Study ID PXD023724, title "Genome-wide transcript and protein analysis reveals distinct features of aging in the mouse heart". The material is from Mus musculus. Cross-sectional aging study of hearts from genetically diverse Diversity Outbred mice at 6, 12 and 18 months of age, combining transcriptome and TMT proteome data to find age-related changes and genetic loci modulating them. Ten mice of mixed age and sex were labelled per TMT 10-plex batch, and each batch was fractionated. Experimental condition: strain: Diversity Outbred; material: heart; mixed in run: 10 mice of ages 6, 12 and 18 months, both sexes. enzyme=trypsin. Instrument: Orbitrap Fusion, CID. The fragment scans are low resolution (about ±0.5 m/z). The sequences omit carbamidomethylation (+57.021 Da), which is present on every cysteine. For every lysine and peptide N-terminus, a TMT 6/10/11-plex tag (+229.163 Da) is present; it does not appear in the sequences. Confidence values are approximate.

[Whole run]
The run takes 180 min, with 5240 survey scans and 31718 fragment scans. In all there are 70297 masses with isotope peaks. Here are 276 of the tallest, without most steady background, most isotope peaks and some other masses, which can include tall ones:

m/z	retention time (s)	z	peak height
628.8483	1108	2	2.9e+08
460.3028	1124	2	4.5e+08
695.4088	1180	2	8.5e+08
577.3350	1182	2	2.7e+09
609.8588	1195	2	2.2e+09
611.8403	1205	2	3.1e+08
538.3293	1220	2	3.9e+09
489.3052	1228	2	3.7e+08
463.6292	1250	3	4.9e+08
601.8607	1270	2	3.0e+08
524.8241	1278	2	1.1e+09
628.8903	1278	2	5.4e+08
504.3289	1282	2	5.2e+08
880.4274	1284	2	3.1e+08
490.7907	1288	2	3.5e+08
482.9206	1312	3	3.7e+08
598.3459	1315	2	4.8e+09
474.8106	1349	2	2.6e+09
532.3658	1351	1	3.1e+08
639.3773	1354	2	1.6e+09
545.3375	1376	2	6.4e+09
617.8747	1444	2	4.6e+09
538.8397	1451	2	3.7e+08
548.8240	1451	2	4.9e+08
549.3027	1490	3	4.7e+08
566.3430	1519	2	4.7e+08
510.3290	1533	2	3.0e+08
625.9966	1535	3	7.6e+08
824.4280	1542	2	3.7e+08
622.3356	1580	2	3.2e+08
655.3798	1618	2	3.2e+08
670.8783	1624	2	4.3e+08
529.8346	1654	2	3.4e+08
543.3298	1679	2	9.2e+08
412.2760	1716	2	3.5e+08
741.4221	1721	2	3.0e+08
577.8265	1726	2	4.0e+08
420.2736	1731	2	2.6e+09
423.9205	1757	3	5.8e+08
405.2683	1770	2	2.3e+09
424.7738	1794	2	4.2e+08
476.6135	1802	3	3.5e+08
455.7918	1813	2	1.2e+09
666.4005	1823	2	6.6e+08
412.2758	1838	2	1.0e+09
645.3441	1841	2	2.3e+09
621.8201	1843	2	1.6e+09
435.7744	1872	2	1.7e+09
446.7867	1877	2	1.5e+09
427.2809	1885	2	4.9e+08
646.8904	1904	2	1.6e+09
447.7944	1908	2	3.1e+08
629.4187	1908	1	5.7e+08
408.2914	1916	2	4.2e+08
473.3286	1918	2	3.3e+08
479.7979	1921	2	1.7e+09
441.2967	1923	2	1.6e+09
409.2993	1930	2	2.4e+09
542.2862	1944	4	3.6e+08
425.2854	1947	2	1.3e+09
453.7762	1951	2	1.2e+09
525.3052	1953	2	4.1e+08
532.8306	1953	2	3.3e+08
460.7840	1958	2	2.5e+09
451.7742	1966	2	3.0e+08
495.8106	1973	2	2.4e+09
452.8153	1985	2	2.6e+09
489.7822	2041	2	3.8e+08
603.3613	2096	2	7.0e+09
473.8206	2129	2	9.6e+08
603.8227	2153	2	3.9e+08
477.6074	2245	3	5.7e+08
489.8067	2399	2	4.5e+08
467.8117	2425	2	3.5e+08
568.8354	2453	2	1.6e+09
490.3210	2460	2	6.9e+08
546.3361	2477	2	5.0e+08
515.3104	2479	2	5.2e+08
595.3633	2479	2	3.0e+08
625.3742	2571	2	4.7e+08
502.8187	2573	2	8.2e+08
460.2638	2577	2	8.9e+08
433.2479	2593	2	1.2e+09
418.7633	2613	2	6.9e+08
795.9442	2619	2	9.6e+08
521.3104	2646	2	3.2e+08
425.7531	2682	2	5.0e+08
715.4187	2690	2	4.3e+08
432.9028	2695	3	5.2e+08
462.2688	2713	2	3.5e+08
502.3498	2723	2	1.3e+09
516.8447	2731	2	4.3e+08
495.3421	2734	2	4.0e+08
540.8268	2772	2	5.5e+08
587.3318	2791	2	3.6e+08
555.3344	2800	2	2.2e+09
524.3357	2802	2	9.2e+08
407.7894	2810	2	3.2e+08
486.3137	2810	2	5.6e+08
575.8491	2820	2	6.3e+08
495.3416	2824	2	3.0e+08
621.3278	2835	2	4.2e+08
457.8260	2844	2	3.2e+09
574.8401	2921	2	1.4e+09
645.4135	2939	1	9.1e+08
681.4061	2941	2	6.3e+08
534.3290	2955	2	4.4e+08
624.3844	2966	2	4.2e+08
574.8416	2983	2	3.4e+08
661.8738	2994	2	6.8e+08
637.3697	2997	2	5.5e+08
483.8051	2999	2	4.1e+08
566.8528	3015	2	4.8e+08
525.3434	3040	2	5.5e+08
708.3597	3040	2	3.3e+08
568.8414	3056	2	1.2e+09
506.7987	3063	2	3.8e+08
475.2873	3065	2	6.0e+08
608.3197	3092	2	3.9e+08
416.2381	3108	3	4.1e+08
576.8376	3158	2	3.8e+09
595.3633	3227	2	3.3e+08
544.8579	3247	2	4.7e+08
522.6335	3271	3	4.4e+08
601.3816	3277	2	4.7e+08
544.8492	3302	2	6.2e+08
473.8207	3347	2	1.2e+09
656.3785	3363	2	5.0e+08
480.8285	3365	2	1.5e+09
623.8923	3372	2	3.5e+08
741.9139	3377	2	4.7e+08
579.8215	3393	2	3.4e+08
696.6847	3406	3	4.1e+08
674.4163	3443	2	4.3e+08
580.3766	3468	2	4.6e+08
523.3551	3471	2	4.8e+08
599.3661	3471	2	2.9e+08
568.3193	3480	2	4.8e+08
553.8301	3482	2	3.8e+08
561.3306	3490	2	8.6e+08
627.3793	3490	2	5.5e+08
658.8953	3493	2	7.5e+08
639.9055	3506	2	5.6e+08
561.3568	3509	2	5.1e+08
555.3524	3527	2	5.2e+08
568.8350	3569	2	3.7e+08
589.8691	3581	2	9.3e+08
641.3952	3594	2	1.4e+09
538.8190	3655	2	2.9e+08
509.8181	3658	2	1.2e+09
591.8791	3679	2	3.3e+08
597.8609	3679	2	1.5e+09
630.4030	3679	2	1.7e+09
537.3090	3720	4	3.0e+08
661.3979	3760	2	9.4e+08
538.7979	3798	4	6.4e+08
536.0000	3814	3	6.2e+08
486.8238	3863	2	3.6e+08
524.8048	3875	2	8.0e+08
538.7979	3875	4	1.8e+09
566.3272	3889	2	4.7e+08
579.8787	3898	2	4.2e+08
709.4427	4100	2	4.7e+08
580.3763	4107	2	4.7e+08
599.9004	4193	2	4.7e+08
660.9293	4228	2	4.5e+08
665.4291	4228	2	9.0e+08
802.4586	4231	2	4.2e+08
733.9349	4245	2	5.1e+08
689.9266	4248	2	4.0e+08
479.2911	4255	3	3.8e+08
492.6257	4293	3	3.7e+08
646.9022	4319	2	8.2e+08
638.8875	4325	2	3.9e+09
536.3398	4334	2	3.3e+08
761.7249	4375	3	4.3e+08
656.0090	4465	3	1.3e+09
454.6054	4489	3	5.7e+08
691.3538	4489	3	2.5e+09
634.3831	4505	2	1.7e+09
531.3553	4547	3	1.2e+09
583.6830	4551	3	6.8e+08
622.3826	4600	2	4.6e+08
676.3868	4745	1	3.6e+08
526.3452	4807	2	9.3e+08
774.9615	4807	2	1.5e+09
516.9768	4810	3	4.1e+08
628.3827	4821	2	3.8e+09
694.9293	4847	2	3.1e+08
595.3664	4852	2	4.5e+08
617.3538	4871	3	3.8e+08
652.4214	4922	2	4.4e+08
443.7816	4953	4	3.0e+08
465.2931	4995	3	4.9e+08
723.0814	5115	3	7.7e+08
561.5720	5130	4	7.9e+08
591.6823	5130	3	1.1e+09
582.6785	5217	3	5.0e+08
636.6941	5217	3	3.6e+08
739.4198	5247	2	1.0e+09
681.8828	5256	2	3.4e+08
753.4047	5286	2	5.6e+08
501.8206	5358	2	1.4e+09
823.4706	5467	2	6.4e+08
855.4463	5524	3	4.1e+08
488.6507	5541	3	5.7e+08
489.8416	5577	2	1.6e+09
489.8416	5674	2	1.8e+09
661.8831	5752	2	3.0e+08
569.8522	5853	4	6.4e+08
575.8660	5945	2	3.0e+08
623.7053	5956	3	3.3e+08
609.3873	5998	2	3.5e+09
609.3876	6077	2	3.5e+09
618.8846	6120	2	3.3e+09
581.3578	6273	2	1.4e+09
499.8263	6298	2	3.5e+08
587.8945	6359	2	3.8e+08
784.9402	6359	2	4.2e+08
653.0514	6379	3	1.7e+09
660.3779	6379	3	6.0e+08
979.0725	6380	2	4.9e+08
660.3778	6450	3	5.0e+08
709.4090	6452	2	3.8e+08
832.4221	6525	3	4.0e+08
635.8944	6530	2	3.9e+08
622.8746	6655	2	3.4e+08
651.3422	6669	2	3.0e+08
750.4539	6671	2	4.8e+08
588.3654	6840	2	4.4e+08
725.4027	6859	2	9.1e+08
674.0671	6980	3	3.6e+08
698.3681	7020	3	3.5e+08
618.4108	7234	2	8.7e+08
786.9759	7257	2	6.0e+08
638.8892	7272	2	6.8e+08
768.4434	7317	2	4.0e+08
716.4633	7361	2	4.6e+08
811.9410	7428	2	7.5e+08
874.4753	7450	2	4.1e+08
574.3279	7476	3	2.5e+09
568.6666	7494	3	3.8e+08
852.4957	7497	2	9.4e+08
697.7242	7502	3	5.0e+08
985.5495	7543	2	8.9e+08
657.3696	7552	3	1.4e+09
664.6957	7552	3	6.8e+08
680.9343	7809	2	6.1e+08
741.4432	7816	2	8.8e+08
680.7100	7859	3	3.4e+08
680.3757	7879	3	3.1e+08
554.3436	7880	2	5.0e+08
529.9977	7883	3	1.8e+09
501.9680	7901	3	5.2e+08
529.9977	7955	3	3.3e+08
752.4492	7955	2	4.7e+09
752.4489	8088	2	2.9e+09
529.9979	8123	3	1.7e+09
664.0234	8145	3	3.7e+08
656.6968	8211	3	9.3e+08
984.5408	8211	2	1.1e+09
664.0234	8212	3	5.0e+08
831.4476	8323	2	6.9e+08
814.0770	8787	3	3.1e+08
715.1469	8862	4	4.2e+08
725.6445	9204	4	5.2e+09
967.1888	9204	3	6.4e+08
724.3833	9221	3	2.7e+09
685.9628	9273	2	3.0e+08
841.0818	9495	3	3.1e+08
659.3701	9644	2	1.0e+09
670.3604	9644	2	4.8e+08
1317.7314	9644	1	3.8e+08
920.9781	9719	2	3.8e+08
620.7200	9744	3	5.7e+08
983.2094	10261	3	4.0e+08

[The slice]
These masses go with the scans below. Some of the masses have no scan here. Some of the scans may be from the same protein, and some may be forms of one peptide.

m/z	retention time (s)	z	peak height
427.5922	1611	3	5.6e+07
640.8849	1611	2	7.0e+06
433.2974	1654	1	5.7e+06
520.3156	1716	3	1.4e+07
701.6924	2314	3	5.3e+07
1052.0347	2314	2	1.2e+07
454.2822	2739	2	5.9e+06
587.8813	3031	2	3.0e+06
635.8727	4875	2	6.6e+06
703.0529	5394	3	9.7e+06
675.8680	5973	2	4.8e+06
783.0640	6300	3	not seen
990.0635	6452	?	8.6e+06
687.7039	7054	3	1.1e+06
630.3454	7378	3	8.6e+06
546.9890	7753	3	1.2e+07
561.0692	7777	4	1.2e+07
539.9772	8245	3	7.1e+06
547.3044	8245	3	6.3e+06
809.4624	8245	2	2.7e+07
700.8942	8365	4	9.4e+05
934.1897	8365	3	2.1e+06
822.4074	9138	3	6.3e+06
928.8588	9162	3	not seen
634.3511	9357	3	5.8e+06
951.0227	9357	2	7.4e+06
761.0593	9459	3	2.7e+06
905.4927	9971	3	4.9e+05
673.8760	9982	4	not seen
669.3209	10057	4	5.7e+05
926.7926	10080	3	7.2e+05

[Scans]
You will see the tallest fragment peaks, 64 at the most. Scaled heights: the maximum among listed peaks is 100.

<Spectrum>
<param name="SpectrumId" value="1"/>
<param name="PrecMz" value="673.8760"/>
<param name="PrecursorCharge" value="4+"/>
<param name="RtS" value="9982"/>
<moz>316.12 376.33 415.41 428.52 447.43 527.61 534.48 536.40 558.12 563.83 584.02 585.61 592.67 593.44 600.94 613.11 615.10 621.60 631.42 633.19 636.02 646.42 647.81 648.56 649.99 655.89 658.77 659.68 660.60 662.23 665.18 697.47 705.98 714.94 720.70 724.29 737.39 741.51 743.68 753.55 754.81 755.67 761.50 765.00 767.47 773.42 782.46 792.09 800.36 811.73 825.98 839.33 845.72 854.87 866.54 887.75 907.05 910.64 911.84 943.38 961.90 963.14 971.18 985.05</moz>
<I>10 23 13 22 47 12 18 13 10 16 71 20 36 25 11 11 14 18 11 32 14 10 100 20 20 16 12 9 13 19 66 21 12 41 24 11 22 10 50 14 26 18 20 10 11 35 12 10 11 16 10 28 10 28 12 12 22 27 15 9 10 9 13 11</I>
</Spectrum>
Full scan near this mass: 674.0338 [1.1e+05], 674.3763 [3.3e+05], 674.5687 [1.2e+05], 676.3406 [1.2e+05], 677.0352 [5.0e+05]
Identified fragments: 376.33 (y1); 447.43 (y2); 534.48 (y3); 621.60 (y4); 633.19 (y11²⁺); 697.47 (y12²⁺); 743.68 (b5); 714.94 (b11²⁺); 792.09 (b13²⁺); 811.73 (y14²⁺ or b14-H2O²⁺)
Candidate: LVETAIQSLDEPGGATFLSSAK, very strong, 99%
Protein: E3 ubiquitin-protein ligase TRIM63 (Trim63, Q38HM4)

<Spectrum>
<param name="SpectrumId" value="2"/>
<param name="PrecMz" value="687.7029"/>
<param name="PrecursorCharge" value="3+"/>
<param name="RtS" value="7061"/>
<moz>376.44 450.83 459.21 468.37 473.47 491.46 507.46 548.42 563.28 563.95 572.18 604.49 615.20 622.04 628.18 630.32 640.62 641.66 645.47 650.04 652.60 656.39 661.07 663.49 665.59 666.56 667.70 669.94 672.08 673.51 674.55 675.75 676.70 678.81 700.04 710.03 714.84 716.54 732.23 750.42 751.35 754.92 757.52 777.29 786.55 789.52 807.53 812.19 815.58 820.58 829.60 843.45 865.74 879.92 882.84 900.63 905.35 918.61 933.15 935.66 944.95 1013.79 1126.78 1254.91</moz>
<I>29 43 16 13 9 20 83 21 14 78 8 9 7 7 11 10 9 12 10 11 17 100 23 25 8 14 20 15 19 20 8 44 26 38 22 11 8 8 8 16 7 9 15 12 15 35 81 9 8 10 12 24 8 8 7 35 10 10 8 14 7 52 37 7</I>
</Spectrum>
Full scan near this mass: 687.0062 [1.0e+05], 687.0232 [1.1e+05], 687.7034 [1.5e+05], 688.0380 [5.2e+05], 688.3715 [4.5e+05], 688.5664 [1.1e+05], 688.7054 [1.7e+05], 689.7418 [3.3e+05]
Identified fragments: 376.44 (y1); 491.46 (y2); 548.42 (y3); 663.49 (y4); 750.42 (y5); 807.53 (y6); 935.66 (y7); 468.37 (y7²⁺); 829.60 (b5); 900.63 (b6); 450.83 (b6²⁺); 1013.79 (b7); 507.46 (b7²⁺); 1126.78 (b8); 563.95 (b8²⁺); 1254.91 (b9); 628.18 (b9²⁺); 656.39 (b10²⁺); 700.04 (b11²⁺); 757.52 (b12²⁺); 843.45 (b14²⁺); 473.47 (y2-H2O); 645.47 (y4-H2O); 789.52 (y6-H2O); 918.61 (y7-NH3); 673.51 (y11-H2O²⁺); 751.35 (y5 13C)
Candidate: LPEEMALLQGSN(deam)GDK, very strong, 99%
Protein: Cell surface glycoprotein MUC18 (Mcam, Q8R2Y2)

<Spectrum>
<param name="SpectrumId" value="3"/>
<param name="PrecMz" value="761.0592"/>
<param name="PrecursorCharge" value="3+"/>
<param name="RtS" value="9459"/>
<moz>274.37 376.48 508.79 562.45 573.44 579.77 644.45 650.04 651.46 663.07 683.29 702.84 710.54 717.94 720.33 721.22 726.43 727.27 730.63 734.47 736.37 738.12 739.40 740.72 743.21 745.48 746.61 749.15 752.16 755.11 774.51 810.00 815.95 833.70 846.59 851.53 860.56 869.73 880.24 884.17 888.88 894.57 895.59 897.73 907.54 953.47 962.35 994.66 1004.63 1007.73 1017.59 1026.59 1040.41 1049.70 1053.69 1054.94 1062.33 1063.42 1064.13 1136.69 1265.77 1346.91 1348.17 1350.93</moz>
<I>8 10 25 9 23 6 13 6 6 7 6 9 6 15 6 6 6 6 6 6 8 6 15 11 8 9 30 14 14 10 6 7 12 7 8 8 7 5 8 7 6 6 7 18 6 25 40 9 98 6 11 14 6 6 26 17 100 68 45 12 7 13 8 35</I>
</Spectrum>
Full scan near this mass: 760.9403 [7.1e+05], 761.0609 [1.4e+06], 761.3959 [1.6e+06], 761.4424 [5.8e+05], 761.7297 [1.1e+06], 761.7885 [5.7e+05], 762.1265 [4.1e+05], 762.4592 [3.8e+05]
Identified fragments: none made
Candidate: unknown

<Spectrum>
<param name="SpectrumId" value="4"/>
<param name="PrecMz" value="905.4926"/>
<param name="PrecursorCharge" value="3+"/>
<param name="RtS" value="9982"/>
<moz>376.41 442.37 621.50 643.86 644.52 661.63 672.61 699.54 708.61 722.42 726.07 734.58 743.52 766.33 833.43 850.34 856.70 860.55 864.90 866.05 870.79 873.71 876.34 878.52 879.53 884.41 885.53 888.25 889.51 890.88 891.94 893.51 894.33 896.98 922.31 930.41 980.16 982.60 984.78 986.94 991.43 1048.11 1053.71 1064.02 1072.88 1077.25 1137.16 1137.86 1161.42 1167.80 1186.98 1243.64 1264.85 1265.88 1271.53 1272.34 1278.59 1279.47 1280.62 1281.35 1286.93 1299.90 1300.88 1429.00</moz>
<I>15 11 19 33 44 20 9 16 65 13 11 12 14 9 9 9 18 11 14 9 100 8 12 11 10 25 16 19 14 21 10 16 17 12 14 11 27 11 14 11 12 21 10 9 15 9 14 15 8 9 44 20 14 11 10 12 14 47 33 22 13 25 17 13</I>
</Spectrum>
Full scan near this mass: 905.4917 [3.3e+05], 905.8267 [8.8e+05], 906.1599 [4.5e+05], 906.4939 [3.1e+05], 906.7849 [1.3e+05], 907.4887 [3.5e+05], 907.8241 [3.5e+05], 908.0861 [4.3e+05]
Identified fragments: none made
Candidate: none found

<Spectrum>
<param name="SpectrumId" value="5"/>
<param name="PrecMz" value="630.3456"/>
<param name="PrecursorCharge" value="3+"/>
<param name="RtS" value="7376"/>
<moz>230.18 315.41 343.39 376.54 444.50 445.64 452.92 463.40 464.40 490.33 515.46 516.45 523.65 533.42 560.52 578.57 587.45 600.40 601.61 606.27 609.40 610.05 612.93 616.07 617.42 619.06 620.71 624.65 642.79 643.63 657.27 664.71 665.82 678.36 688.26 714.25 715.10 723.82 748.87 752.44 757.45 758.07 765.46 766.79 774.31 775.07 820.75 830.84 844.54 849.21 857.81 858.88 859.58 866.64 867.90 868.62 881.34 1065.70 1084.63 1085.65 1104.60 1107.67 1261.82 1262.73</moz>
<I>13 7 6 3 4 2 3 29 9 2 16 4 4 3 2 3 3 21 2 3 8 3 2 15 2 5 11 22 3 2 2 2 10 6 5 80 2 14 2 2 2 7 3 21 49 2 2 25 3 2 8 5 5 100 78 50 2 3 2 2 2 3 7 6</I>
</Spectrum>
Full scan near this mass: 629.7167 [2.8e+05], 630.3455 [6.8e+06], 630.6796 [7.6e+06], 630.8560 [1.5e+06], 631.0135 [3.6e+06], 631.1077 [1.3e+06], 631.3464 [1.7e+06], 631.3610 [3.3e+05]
Identified fragments: 463.40 (y2); 600.40 (y3); 1065.70 (y7); 533.42 (y7²⁺); 723.82 (y11²⁺); 774.31 (y12²⁺); 343.39 (b1); 444.50 (b2); 515.46 (b3); 714.25 (b11²⁺); 757.45 (b12²⁺); 315.41 (a1); 624.65 (precursor-H2O³⁺); 464.40 (y2 13C); 516.45 (b3 13C)
Candidate: LTAIPVSAFCDSK with a sodium ion in place of a proton (+21.982 Da); the site is not settled, strong, 90%
Protein: Kynurenine--oxoglutarate transaminase 3 (Kyat3, Q71RI9)

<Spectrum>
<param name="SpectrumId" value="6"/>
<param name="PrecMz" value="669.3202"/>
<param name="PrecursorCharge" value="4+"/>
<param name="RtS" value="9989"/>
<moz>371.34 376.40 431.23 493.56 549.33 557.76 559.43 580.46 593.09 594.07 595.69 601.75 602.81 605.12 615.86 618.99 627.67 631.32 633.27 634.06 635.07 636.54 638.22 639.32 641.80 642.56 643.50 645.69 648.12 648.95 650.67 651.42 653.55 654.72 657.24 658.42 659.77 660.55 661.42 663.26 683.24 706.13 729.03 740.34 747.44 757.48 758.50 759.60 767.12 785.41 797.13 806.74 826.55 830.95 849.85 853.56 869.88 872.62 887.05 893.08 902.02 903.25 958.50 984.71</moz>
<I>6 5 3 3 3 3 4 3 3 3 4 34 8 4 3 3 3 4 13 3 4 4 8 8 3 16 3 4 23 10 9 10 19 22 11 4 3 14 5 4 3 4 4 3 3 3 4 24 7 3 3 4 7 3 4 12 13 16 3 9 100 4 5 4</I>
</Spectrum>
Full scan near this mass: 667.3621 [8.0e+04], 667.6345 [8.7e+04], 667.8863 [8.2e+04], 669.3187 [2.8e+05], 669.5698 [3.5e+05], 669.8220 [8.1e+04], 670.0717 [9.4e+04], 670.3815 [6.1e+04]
Identified fragments: 653.55 (y5); 853.56 (y15²⁺); 902.02 (y16²⁺); 559.43 (b3); 660.55 (b4); 759.60 (b5); 872.62 (b6); 893.08 (y16-H2O²⁺); 642.56 (b4-H2O); 643.50 (b4-H2O 13C); 661.42 (b4 13C)
Candidate: ETVTVLPGASFFSSDESFAM(ox)IR, carrying a calcium ion in place of two protons (+37.947 Da) at an undetermined site, weak, 40%
Protein: Succinyl-CoA:3-ketoacid coenzyme A transferase 1, mitochondrial (Oxct1, Q9D0K2), if the peptide is right

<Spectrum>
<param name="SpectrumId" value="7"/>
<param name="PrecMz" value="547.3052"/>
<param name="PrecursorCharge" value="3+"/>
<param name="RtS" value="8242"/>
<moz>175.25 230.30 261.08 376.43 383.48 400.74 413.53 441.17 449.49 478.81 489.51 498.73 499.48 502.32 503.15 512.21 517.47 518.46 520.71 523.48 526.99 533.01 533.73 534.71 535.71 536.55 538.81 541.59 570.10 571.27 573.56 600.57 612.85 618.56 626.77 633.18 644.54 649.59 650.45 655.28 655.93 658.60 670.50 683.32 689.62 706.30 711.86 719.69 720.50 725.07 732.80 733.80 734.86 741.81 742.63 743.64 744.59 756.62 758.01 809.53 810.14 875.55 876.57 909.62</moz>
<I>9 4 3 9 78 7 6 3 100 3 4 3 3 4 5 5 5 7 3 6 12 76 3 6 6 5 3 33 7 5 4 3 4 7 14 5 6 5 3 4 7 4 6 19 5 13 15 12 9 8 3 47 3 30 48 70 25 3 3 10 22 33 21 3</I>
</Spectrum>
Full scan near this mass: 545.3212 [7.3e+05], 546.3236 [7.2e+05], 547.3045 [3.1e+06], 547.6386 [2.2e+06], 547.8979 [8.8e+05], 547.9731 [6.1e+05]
Identified fragments: 175.25 (y1); 502.32 (y4); 573.56 (y5); 644.54 (y6); 743.64 (y7); 517.47 (b2); 618.56 (b3); 689.62 (b4); 449.49 (b6²⁺); 626.77 (b10²⁺); 683.32 (b11²⁺); 733.80 (b12²⁺); 742.63 (b5-H2O); 489.51 (a2); 541.59 (precursor-H2O³⁺); 744.59 (y7 13C)
Candidate: TWTAADVAAIITR, carrying a sodium ion in place of a proton (+21.982 Da) at an undetermined site, strong, 90%
Protein: H-2 class I histocompatibility antigen, Q10 alpha chain (H2-Q10, P01898)

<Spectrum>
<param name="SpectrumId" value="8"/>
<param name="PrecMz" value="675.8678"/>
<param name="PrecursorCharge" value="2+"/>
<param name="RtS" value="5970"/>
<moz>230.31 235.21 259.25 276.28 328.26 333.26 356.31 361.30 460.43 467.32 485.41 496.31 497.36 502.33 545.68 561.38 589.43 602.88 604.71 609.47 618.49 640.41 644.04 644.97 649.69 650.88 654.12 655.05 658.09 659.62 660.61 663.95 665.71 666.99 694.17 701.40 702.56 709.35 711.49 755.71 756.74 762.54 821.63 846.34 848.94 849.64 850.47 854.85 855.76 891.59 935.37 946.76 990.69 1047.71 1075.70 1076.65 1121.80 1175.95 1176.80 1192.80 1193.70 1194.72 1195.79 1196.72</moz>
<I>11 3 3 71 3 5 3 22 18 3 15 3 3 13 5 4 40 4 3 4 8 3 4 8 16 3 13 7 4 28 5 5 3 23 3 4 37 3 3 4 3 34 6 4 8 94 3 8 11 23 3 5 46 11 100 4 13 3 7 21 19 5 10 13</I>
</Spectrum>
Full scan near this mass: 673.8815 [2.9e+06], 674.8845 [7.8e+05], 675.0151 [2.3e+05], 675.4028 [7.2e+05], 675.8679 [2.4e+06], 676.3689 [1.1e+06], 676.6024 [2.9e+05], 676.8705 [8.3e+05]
Identified fragments: 276.28 (y2); 502.33 (y4); 762.54 (y6); 891.59 (y7); 990.69 (y8); 361.30 (b1); 460.43 (b2); 589.43 (b3); 702.56 (b4); 849.64 (b5); 946.76 (b6); 1075.70 (b7); 1176.80 (b8); 259.25 (y2-NH3); 485.41 (y4-NH3); 333.26 (a1); 561.38 (a3); 821.63 (a5); 1047.71 (a7); 666.99 (precursor-H2O²⁺); 850.47 (b5 13C); 1076.65 (b7 13C)
Candidate: MVELFPETR, very strong, 99%
Protein: F-box only protein 40 (Fbxo40, P62932)

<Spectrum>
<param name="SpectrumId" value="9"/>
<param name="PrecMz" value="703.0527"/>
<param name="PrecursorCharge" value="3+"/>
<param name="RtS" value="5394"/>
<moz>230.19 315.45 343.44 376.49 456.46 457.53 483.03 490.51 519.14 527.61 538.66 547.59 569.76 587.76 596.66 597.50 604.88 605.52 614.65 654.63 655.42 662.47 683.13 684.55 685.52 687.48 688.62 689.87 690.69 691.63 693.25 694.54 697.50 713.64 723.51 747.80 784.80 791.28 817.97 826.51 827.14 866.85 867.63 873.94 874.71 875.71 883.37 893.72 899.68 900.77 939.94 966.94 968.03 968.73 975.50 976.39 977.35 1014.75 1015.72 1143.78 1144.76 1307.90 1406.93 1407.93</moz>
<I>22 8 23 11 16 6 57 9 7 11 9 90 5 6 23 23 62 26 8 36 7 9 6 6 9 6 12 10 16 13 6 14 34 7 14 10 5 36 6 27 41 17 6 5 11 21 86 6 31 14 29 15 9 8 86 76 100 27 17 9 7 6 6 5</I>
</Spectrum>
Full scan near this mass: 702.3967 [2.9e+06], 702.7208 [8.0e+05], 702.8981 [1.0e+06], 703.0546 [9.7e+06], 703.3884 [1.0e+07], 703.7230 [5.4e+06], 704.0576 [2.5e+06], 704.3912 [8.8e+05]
Identified fragments: none made
Candidate: unassigned

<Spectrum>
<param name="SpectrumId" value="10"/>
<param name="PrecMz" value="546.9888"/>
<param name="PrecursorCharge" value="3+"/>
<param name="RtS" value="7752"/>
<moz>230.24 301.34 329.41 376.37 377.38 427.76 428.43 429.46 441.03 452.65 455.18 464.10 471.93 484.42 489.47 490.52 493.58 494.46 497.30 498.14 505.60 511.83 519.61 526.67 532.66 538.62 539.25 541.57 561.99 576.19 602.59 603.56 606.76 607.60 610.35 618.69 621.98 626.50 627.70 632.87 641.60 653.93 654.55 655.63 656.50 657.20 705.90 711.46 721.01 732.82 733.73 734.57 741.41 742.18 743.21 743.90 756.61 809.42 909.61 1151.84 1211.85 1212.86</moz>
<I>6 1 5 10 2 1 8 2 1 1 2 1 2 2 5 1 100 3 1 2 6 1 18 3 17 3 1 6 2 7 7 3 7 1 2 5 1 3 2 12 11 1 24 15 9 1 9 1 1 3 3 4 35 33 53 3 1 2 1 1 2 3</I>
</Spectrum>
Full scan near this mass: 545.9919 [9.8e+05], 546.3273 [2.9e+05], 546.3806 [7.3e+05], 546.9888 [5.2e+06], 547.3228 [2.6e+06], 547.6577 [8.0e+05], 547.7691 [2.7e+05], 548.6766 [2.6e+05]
Identified fragments: 376.37 (y1); 489.47 (y2); 602.59 (y3); 493.58 (y6²⁺); 1211.85 (y8); 329.41 (b1); 428.43 (b2); 654.55 (b4); 519.61 (b7²⁺); 576.19 (b8²⁺); 626.50 (a4); 377.38 (y1 13C); 429.46 (b2 13C); 490.52 (y2 13C); 603.56 (y3 13C)
Candidate: VVPEMTEILK with a sodium ion in place of a proton (+21.982 Da); the site is not settled, strong, 90%
Protein: Electron transfer flavoprotein subunit alpha, mitochondrial (Etfa, Q99LC5)

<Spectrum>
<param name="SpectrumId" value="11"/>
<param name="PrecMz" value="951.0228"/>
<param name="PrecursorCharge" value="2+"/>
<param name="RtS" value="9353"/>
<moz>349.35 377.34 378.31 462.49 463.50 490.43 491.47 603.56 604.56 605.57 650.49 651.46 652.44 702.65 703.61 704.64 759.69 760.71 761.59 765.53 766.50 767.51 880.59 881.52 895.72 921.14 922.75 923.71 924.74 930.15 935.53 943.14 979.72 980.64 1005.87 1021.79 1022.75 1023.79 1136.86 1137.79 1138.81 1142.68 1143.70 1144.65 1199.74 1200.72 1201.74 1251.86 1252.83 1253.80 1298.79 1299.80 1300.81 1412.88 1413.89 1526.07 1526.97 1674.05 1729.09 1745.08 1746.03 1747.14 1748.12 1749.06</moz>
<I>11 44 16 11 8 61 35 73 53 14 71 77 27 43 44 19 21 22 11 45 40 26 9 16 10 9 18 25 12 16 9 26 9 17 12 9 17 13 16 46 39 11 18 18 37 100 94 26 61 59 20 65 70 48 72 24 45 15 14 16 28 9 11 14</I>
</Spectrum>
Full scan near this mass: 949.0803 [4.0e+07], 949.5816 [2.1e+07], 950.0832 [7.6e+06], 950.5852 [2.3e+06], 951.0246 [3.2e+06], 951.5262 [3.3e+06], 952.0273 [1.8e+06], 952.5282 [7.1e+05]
Identified fragments: 650.49 (y5); 765.53 (y6); 880.59 (y7); 979.72 (y8); 1142.68 (y9); 1199.74 (y10); 1298.79 (y11); 377.34 (b1); 490.43 (b2); 603.56 (b3); 702.65 (b4); 759.69 (b5); 922.75 (b6); 1021.79 (b7); 1136.86 (b8); 1251.86 (b9); 349.35 (a1); 462.49 (a2); 378.31 (b1 13C)
Candidate: FIIVGYVDDTQFVR, very strong, 99%
Protein: H-2 class I histocompatibility antigen, Q10 alpha chain (H2-Q10, P01898) (or a close relative)

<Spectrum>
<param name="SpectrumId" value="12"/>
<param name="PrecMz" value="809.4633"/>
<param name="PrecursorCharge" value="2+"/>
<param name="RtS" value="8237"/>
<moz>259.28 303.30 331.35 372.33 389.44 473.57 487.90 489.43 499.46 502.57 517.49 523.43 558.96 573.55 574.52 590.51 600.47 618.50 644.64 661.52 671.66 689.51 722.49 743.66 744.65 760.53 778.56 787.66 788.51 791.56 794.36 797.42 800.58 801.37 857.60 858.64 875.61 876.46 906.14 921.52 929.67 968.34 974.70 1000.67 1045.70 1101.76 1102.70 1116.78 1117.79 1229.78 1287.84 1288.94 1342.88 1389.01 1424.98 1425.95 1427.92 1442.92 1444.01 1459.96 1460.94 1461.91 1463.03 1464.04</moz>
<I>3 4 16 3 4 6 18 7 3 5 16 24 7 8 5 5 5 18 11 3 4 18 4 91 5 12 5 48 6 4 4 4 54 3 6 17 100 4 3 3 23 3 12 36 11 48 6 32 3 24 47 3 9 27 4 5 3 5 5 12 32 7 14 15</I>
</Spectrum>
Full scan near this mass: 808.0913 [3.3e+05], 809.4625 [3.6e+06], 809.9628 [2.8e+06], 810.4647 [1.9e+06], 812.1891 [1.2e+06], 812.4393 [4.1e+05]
Against scan 7, the neutral mass is about 21.98 Da lighter. Recurring here: scan 7's b2, b3, b4, y4, y5 and y7.
Identified fragments: 389.44 (y3); 502.57 (y4); 573.55 (y5); 743.66 (y7); 858.64 (y8); 929.67 (y9); 1000.67 (y10); 1101.76 (y11); 1287.84 (y12); 331.35 (b1); 517.49 (b2); 618.50 (b3); 689.51 (b4); 760.53 (b5); 875.61 (b6); 974.70 (b7); 1045.70 (b8); 1116.78 (b9); 1229.78 (b10); 1342.88 (b11); 1444.01 (b12); 259.28 (y2-NH3); 499.46 (b2-H2O); 600.47 (b3-H2O); 857.60 (b6-H2O); 1425.95 (b12-H2O); 303.30 (a1); 489.43 (a2); 590.51 (a3); 661.52 (a4); 644.64 (y6 or y12²⁺); 800.58 (precursor-H2O²⁺); 744.65 (y7 13C); 876.46 (b6 13C); 1102.70 (y11 13C); 1117.79 (b9 13C); 1288.94 (y12 13C)
Candidate: TWTAADVAAIITR, very strong, 99%
Protein: H-2 class I histocompatibility antigen, Q10 alpha chain (H2-Q10, P01898)

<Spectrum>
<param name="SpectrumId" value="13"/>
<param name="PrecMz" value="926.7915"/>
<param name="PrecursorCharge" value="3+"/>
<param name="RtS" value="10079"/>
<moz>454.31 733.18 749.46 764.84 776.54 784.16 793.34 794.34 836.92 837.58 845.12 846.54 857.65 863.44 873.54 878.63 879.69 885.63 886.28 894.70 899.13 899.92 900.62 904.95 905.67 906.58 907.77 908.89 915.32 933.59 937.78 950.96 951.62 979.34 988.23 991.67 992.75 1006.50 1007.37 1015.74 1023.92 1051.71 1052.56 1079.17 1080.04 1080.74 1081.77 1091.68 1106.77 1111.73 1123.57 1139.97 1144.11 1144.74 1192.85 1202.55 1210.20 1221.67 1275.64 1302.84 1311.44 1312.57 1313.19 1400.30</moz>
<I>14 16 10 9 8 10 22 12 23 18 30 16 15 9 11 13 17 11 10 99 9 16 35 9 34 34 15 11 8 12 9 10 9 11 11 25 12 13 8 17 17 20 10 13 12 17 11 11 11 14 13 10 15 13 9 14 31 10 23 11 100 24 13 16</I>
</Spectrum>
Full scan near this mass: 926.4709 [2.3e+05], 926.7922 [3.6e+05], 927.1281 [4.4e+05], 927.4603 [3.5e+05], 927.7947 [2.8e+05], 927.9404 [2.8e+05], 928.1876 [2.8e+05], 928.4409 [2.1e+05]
Identified fragments: 749.46 (y4); 878.63 (y5); 991.67 (y6); 1106.77 (y7); 937.78 (y14²⁺); 988.23 (y15²⁺); 1023.92 (y16²⁺); 1144.11 (y18²⁺); 905.67 (b6); 1091.68 (b8); 836.92 (b13²⁺); 894.70 (b14²⁺); 950.96 (b15²⁺); 1015.74 (b16²⁺); 885.63 (b14-H2O²⁺); 992.75 (y6 13C)
Candidate: MMLQATGETITEDDIEELMK plus a sodium ion in place of a proton (+21.982 Da), site not determined, strong, 90%
Protein: Troponin C, slow skeletal and cardiac muscles (Tnnc1, P19123)

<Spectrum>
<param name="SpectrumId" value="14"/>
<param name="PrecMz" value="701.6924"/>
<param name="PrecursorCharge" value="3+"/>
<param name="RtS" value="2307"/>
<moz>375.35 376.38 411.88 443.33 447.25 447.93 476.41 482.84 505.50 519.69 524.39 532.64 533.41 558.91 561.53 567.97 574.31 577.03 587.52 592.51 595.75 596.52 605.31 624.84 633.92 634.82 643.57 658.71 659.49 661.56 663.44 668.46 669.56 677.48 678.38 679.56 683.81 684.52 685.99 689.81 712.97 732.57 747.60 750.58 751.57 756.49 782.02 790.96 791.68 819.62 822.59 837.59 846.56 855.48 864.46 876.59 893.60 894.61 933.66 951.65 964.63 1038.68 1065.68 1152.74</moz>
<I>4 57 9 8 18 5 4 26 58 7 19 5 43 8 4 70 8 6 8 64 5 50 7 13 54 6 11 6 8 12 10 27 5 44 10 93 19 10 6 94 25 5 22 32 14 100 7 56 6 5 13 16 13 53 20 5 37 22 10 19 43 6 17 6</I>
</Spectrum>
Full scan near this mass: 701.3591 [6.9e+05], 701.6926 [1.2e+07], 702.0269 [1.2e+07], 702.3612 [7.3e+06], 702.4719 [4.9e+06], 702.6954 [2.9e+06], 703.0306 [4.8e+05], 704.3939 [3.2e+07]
Identified fragments: 376.38 (y1); 505.50 (y2); 592.51 (y3); 679.56 (y4); 750.58 (y5); 837.59 (y6); 894.61 (y7); 447.93 (y7²⁺); 951.65 (y8); 476.41 (y8²⁺); 1038.68 (y9); 822.59 (b6); 411.88 (b6²⁺); 893.60 (b7); 964.63 (b8); 482.84 (b8²⁺); 1065.68 (b9); 533.41 (b9²⁺); 1152.74 (b10); 577.03 (b10²⁺); 633.92 (b12²⁺); 712.97 (b14²⁺); 756.49 (b15²⁺); 864.46 (b17²⁺); 661.56 (y4-H2O); 819.62 (y6-H2O); 933.66 (y8-H2O); 561.53 (y10-H2O²⁺); 524.39 (b9-H2O²⁺); 567.97 (b10-H2O²⁺); 596.52 (b11-H2O²⁺); 747.60 (b15-H2O²⁺); 790.96 (b16-H2O²⁺); 855.48 (b17-H2O²⁺)
Candidate: GTSFEAAATSGGSASSEK, very strong, 99%
Protein: Electron transfer flavoprotein subunit alpha, mitochondrial (Etfa, Q99LC5)

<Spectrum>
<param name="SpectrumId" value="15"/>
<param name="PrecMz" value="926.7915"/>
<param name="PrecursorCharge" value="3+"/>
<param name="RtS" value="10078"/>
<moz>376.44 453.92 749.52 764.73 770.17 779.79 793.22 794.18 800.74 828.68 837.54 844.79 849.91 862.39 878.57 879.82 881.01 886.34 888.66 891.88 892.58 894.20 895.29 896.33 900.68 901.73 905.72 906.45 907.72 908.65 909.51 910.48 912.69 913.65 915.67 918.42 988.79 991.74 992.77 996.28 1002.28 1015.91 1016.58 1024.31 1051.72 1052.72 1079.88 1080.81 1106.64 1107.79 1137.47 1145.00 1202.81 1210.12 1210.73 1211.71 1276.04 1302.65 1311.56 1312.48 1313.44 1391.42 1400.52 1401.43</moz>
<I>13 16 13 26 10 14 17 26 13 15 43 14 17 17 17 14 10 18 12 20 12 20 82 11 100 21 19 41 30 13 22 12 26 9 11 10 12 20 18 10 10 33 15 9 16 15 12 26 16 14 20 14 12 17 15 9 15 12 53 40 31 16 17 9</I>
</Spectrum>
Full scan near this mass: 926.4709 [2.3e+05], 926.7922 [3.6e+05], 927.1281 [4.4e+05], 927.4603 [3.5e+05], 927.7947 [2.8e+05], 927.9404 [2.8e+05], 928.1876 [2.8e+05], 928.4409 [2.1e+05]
Identified fragments: 376.44 (y1); 749.52 (y4); 878.57 (y5); 991.74 (y6); 1106.64 (y7); 794.18 (y11²⁺); 844.79 (y12²⁺); 1015.91 (b16²⁺); 1079.88 (b17²⁺); 1107.79 (y7 13C)
Candidate: MMLQATGETITEDDIEELMK with a sodium ion in place of a proton (+21.982 Da) (unlocalised), weak, 40%
Protein: Troponin C, slow skeletal and cardiac muscles (Tnnc1, P19123), if the peptide is right

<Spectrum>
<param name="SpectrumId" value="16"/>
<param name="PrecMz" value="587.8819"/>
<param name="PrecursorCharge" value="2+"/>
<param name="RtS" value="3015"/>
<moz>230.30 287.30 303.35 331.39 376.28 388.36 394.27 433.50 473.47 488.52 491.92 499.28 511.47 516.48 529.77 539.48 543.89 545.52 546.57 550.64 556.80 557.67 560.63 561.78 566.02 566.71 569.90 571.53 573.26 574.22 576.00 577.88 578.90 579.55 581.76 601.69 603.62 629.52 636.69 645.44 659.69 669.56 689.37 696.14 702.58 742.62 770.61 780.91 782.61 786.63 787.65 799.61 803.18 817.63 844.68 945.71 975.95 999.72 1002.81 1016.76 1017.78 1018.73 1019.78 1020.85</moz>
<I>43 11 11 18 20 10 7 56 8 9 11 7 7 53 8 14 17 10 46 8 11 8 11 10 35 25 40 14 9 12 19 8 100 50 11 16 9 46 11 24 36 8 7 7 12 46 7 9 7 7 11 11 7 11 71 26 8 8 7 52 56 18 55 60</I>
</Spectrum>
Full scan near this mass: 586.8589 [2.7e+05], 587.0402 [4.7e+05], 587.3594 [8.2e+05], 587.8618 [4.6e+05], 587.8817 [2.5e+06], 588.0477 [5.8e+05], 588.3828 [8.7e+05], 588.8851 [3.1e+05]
Identified fragments: 376.28 (y1); 433.50 (y2); 546.57 (y3); 659.69 (y4); 787.65 (y5); 394.27 (y5²⁺); 844.68 (y6); 331.39 (b1); 388.36 (b2); 516.48 (b3); 629.52 (b4); 742.62 (b5); 799.61 (b6); 770.61 (y5-NH3); 499.28 (b3-NH3); 782.61 (b6-NH3); 303.35 (a1); 488.52 (a3); 578.90 (precursor-H2O²⁺)
Candidate: TGQLLGK, very strong, 98%
Protein: Cell surface glycoprotein MUC18 (Mcam, Q8R2Y2)

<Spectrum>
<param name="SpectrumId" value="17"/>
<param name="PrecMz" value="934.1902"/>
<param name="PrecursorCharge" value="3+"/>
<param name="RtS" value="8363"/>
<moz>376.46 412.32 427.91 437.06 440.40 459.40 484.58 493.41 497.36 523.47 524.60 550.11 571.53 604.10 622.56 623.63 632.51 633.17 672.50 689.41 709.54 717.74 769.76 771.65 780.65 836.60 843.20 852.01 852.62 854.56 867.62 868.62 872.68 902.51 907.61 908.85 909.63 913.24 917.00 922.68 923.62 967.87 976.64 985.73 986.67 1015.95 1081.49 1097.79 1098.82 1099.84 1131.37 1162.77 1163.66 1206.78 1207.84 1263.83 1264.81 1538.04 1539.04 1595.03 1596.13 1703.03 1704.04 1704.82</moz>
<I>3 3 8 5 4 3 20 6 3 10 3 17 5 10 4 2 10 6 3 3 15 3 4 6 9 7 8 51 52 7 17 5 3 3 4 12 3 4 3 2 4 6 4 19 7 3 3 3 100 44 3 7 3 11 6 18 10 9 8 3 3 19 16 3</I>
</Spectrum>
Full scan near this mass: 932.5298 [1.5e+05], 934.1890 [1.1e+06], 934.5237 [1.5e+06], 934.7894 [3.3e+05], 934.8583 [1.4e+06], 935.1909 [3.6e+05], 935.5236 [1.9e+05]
Identified fragments: 376.46 (y1); 523.47 (y2); 622.56 (y3); 709.54 (y4); 780.65 (y5); 867.62 (y6); 1206.78 (y9); 604.10 (y9²⁺); 1263.83 (y10); 632.51 (y10²⁺); 717.74 (y12²⁺); 1703.03 (y15); 852.01 (y15²⁺); 908.85 (y16²⁺); 1015.95 (y18²⁺); 571.53 (b4); 672.50 (b5); 771.65 (b6); 872.68 (b7); 985.73 (b8); 1098.82 (b9); 550.11 (b9²⁺); 1538.04 (b14); 769.76 (b14²⁺); 1595.03 (b15); 843.20 (y15-H2O²⁺); 854.56 (b7-H2O); 524.60 (y2 13C); 868.62 (y6 13C); 986.67 (b8 13C); 1099.84 (b9 13C); 1207.84 (y9 13C); 1264.81 (y10 13C); 1539.04 (b14 13C); 1596.13 (b15 13C); 1704.04 (y15 13C)
Candidate: GGVQTVTLIPGDGIGPEISASVM(ox)K, very strong, 99%
Protein: Isocitrate dehydrogenase [NAD] subunit alpha, mitochondrial (Idh3a, Q9D6R2)

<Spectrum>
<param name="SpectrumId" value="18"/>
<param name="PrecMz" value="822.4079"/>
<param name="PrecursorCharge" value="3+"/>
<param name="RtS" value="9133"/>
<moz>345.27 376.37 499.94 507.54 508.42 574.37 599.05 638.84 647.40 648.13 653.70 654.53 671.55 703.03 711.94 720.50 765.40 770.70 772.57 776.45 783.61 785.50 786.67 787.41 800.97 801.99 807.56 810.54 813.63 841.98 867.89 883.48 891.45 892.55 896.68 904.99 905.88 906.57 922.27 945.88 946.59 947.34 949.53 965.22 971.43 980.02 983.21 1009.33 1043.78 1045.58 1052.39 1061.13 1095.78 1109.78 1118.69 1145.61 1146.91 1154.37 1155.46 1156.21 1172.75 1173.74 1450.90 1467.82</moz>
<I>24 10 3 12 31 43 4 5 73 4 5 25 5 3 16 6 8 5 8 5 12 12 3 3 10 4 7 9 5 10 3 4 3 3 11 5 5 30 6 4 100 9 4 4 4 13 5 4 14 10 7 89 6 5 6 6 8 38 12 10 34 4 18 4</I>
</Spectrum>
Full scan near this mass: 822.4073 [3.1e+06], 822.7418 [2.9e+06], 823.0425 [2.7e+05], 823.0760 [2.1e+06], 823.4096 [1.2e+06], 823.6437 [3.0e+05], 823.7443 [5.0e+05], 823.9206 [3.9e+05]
Identified fragments: 376.37 (y1); 507.54 (y2); 654.53 (y3); 783.61 (y4); 896.68 (y5); 1043.78 (y6); 1172.75 (y7); 1450.90 (y9); 946.59 (y13²⁺); 1061.13 (y15²⁺); 345.27 (b1); 574.37 (b3); 787.41 (b5); 508.42 (b7²⁺); 647.40 (b9²⁺); 711.94 (b10²⁺); 785.50 (b11²⁺); 841.98 (b12²⁺); 906.57 (b13²⁺); 980.02 (b14²⁺); 1045.58 (b15²⁺); 703.03 (b10-H2O²⁺); 776.45 (b11-H2O²⁺); 1173.74 (y7 13C)
Candidate: N(deam)NDGRIDYDEFLEFMK, strong, 95%; else NN(deam)DGRIDYDEFLEFMK, very weak, 5%
The site of the modification is ambiguous.
Protein: Troponin C, slow skeletal and cardiac muscles (Tnnc1, P19123)

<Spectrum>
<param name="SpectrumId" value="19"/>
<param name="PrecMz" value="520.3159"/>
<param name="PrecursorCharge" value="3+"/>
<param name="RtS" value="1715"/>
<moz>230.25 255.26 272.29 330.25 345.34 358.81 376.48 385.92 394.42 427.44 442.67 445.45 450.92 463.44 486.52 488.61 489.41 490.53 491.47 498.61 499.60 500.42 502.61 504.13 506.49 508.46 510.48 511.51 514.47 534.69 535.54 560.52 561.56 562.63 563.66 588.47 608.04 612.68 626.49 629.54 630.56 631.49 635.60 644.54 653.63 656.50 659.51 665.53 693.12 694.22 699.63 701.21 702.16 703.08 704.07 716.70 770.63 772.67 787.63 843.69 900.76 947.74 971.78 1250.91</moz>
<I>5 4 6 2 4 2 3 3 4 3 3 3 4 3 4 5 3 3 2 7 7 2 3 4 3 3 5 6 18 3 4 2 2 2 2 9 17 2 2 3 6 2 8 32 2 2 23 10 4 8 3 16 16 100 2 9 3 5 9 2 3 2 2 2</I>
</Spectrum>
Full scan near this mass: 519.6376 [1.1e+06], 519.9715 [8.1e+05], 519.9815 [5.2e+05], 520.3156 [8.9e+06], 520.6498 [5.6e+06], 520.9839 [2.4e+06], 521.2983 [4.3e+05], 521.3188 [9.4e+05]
Identified fragments: 272.29 (y2); 629.54 (y3); 716.70 (y4); 787.63 (y5); 394.42 (y5²⁺); 900.76 (y6); 450.92 (y6²⁺); 971.78 (y7); 486.52 (y7²⁺); 608.04 (y10²⁺); 345.34 (b1); 588.47 (b4); 659.51 (b5); 772.67 (b6); 843.69 (b7); 644.54 (b9²⁺); 693.12 (b10²⁺); 255.26 (y2-NH3); 699.63 (y4-NH3); 770.63 (y5-NH3); 514.47 (precursor-H2O³⁺)
Candidate: DGSVAIASKPR, very strong, 99%
Protein: Succinyl-CoA:3-ketoacid coenzyme A transferase 1, mitochondrial (Oxct1, Q9D0K2)

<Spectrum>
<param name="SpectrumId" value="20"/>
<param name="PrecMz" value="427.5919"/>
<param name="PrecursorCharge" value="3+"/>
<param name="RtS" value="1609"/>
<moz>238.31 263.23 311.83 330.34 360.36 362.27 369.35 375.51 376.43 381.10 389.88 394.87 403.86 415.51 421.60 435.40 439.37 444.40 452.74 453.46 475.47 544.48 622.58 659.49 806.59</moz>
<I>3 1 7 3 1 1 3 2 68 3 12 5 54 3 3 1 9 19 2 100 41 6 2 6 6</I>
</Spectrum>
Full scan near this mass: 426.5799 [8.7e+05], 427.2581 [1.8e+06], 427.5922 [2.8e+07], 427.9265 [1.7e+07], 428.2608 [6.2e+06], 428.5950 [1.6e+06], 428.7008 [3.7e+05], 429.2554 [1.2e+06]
Identified fragments: 376.43 (y1); 475.47 (y2); 238.31 (y2²⁺); 369.35 (y4²⁺); 415.51 (b2); 544.48 (b3); 806.59 (b5); 403.86 (b5²⁺); 453.46 (b6²⁺); 394.87 (b5-H2O²⁺); 444.40 (b6-H2O²⁺)
Candidate: GQEVYVK, strong, 95%
Protein: Angiopoietin-1 receptor (Tek, Q02858)

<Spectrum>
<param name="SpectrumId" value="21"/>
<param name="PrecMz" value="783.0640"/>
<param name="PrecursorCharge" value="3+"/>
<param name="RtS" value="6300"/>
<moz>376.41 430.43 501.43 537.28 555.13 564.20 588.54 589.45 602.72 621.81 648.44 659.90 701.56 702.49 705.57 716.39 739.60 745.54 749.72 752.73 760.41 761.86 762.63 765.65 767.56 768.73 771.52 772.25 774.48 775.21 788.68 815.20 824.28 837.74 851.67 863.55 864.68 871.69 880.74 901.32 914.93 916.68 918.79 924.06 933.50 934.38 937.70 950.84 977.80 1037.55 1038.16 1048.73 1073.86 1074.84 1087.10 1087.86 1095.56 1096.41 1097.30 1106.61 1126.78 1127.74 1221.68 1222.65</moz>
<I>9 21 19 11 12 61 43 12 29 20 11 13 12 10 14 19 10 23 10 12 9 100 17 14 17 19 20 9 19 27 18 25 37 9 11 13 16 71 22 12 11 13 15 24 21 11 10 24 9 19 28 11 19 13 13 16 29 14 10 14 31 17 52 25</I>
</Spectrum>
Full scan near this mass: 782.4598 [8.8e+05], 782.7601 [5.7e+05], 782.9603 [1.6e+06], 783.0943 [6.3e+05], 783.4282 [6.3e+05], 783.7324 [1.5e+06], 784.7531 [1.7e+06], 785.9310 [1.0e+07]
Identified fragments: 430.43 (y4); 501.43 (y5); 588.54 (y6); 701.56 (y7); 788.68 (y8); 916.68 (y9); 1126.78 (y11); 564.20 (y11²⁺); 621.81 (y12²⁺); 863.55 (b6); 1106.61 (b9); 1221.68 (b10); 659.90 (b11²⁺); 716.39 (b12²⁺); 824.28 (b14²⁺); 880.74 (b15²⁺); 924.06 (b16²⁺); 1037.55 (b19²⁺); 1087.10 (b20²⁺); 871.69 (b15-H2O²⁺); 705.57 (b4 or y14-H2O²⁺); 771.52 (y8-NH3 or b13-H2O²⁺); 589.45 (y6 13C); 1127.74 (y11 13C); 1222.65 (b10 13C)
Candidate: VSCEASGDADPLQSLSAGVVR, very strong, 99%
Protein: EKC/KEOPS complex subunit GON7 (Gon7, P0C8B4)

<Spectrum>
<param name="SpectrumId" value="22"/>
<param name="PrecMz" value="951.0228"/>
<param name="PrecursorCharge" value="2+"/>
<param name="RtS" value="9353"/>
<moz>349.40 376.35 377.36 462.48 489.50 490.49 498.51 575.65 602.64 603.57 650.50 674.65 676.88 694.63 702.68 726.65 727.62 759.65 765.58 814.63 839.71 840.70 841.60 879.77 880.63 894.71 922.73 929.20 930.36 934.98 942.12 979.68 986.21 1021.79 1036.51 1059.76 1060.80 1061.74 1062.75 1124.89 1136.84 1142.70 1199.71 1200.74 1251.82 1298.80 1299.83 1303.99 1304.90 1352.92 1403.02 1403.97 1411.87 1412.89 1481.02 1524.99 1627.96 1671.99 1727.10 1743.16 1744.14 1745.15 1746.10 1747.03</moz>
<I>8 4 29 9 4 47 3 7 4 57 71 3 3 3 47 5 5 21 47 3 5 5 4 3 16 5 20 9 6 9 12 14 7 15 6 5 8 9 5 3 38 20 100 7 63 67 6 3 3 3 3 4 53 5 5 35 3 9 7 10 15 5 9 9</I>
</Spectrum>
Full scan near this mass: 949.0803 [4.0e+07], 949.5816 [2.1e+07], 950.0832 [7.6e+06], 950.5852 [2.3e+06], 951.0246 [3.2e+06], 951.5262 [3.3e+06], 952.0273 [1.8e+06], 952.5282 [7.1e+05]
The same precursor as scan 11 and at about the same time. Shared peaks include that scan's b9, y5, y6, y7, y8, y9, y10 and y11.
Identified fragments: 650.50 (y5); 765.58 (y6); 880.63 (y7); 979.68 (y8); 1142.70 (y9); 1199.71 (y10); 1298.80 (y11); 1411.87 (y12); 1524.99 (y13); 377.36 (b1); 490.49 (b2); 603.57 (b3); 702.68 (b4); 759.65 (b5); 922.73 (b6); 1021.79 (b7); 1136.84 (b8); 1251.82 (b9); 1352.92 (b10); 1481.02 (b11); 1627.96 (b12); 1727.10 (b13); 349.40 (a1); 462.48 (a2); 575.65 (a3); 674.65 (a4); 894.71 (a6); 942.12 (precursor-H2O²⁺); 1200.74 (y10 13C); 1299.83 (y11 13C); 1412.89 (y12 13C)
Candidate: FIIVGYVDDTQFVR, very strong, 99%
Protein: H-2 class I histocompatibility antigen, Q10 alpha chain (H2-Q10, P01898) (or a close relative)

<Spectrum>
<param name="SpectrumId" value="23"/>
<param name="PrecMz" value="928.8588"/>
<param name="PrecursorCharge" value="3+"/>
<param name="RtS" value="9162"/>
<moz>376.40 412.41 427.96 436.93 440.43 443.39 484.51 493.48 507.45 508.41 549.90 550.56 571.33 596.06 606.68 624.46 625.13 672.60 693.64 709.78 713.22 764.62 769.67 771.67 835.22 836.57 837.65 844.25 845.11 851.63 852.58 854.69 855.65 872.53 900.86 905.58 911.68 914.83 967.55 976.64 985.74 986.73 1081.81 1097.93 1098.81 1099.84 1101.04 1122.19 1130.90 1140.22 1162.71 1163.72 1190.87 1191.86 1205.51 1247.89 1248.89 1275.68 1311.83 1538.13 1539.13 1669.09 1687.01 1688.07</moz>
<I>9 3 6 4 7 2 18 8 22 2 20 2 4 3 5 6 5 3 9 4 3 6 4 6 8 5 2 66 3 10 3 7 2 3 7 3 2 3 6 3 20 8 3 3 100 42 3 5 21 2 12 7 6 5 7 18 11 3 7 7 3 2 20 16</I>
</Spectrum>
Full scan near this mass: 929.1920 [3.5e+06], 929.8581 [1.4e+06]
Compared with scan 17, this peptide measures about 15.99 Da lighter. Recurring here: scan 17's b6, b7, b8, b9, b9²⁺, b14, b14²⁺ and y1. Moved by the same mass: scan 17's y2 to 507.45, y4 to 693.64, y5 to 764.62, y6 to 851.63, y9 to 1190.87.
Identified fragments: 376.40 (y1); 507.45 (y2); 693.64 (y4); 764.62 (y5); 851.63 (y6); 1190.87 (y9); 596.06 (y9²⁺); 1247.89 (y10); 624.46 (y10²⁺); 1687.01 (y15); 844.25 (y15²⁺); 900.86 (y16²⁺); 443.39 (b3); 571.33 (b4); 672.60 (b5); 771.67 (b6); 872.53 (b7); 985.74 (b8); 1098.81 (b9); 549.90 (b9²⁺); 713.22 (b13²⁺); 1538.13 (b14); 769.67 (b14²⁺); 1205.51 (b23²⁺); 835.22 (y15-H2O²⁺); 1162.71 (y21-H2O²⁺); 854.69 (b7-H2O); 1130.90 (b22-H2O²⁺); 508.41 (y2 13C); 852.58 (y6 13C); 986.73 (b8 13C); 1099.84 (b9 13C); 1191.86 (y9 13C); 1248.89 (y10 13C); 1539.13 (b14 13C); 1688.07 (y15 13C)
Candidate: GGVQTVTLIPGDGIGPEISASVMK, very strong, 99%
Protein: Isocitrate dehydrogenase [NAD] subunit alpha, mitochondrial (Idh3a, Q9D6R2)

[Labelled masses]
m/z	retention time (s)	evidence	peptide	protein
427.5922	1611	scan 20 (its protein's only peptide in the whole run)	GQEVYVK	Tek (rests on one peptide)
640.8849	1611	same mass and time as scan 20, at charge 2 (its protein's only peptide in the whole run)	GQEVYVK	Tek (rests on one peptide)
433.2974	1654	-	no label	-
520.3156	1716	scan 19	DGSVAIASKPR	Oxct1
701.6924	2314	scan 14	GTSFEAAATSGGSASSEK	Etfa
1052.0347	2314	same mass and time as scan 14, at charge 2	GTSFEAAATSGGSASSEK	Etfa
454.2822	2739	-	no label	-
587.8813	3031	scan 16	TGQLLGK	Mcam
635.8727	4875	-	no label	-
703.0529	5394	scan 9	no label	-
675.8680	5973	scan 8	MVELFPETR	Fbxo40
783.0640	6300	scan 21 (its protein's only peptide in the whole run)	VSCEASGDADPLQSLSAGVVR	Gon7 (rests on one peptide)
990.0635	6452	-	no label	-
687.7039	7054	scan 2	LPEEMALLQGSN(deam)GDK	Mcam
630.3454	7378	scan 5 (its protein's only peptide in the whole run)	LTAIPVSAFCDSK with a sodium ion in place of a proton (+21.982 Da); the site is not settled	Kyat3 (rests on one peptide)
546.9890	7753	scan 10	VVPEMTEILK plus a sodium ion in place of a proton (+21.982 Da), site not determined	Etfa
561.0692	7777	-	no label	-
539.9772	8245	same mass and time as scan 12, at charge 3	TWTAADVAAIITR	H2-Q10
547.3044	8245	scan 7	TWTAADVAAIITR with a sodium ion in place of a proton (+21.982 Da); the site is not settled	H2-Q10
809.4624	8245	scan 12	TWTAADVAAIITR	H2-Q10
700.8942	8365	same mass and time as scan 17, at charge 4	GGVQTVTLIPGDGIGPEISASVM(ox)K	Idh3a
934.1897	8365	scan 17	GGVQTVTLIPGDGIGPEISASVM(ox)K	Idh3a
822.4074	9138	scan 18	N(deam)NDGRIDYDEFLEFMK (site uncertain)	Tnnc1
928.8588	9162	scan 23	GGVQTVTLIPGDGIGPEISASVMK	Idh3a
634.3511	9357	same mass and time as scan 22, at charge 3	FIIVGYVDDTQFVR	H2-Q10 (or a close relative)
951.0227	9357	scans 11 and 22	FIIVGYVDDTQFVR	H2-Q10 (or a close relative)
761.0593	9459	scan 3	no label	-
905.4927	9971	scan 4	no label	-
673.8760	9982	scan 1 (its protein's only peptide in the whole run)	LVETAIQSLDEPGGATFLSSAK	Trim63 (rests on one peptide)
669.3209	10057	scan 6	ETVTVLPGASFFSSDESFAM(ox)IR with a calcium ion in place of two protons (+37.947 Da); the site is not settled (only a guess)	Oxct1, if the peptide is right
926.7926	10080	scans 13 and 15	MMLQATGETITEDDIEELMK with a sodium ion in place of a proton (+21.982 Da); the site is not settled	Tnnc1

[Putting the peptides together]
- Scans 2 and 16: 2 peptides of Cell surface glycoprotein MUC18 (Mcam, Q8R2Y2). These scans cover residues 384-390 and 619-633 of its 648 residues.
- Scans 7, 11, 12 and 22: 2 peptides of H-2 class I histocompatibility antigen, Q10 alpha chain (H2-Q10, P01898). These scans cover residues 46-59 and 156-168 of its 325 residues. 1 of the peptides could also come from a close relative.
- Scans 10 and 14: 2 peptides of Electron transfer flavoprotein subunit alpha, mitochondrial (Etfa, Q99LC5). These scans cover residues 170-187 and 322-331 of its 333 residues.
- Scans 13 and 18: 2 peptides of Troponin C, slow skeletal and cardiac muscles (Tnnc1, P19123). These scans cover residues 119-138 and 143-158 of its 161 residues. Scan 15 may belong here too.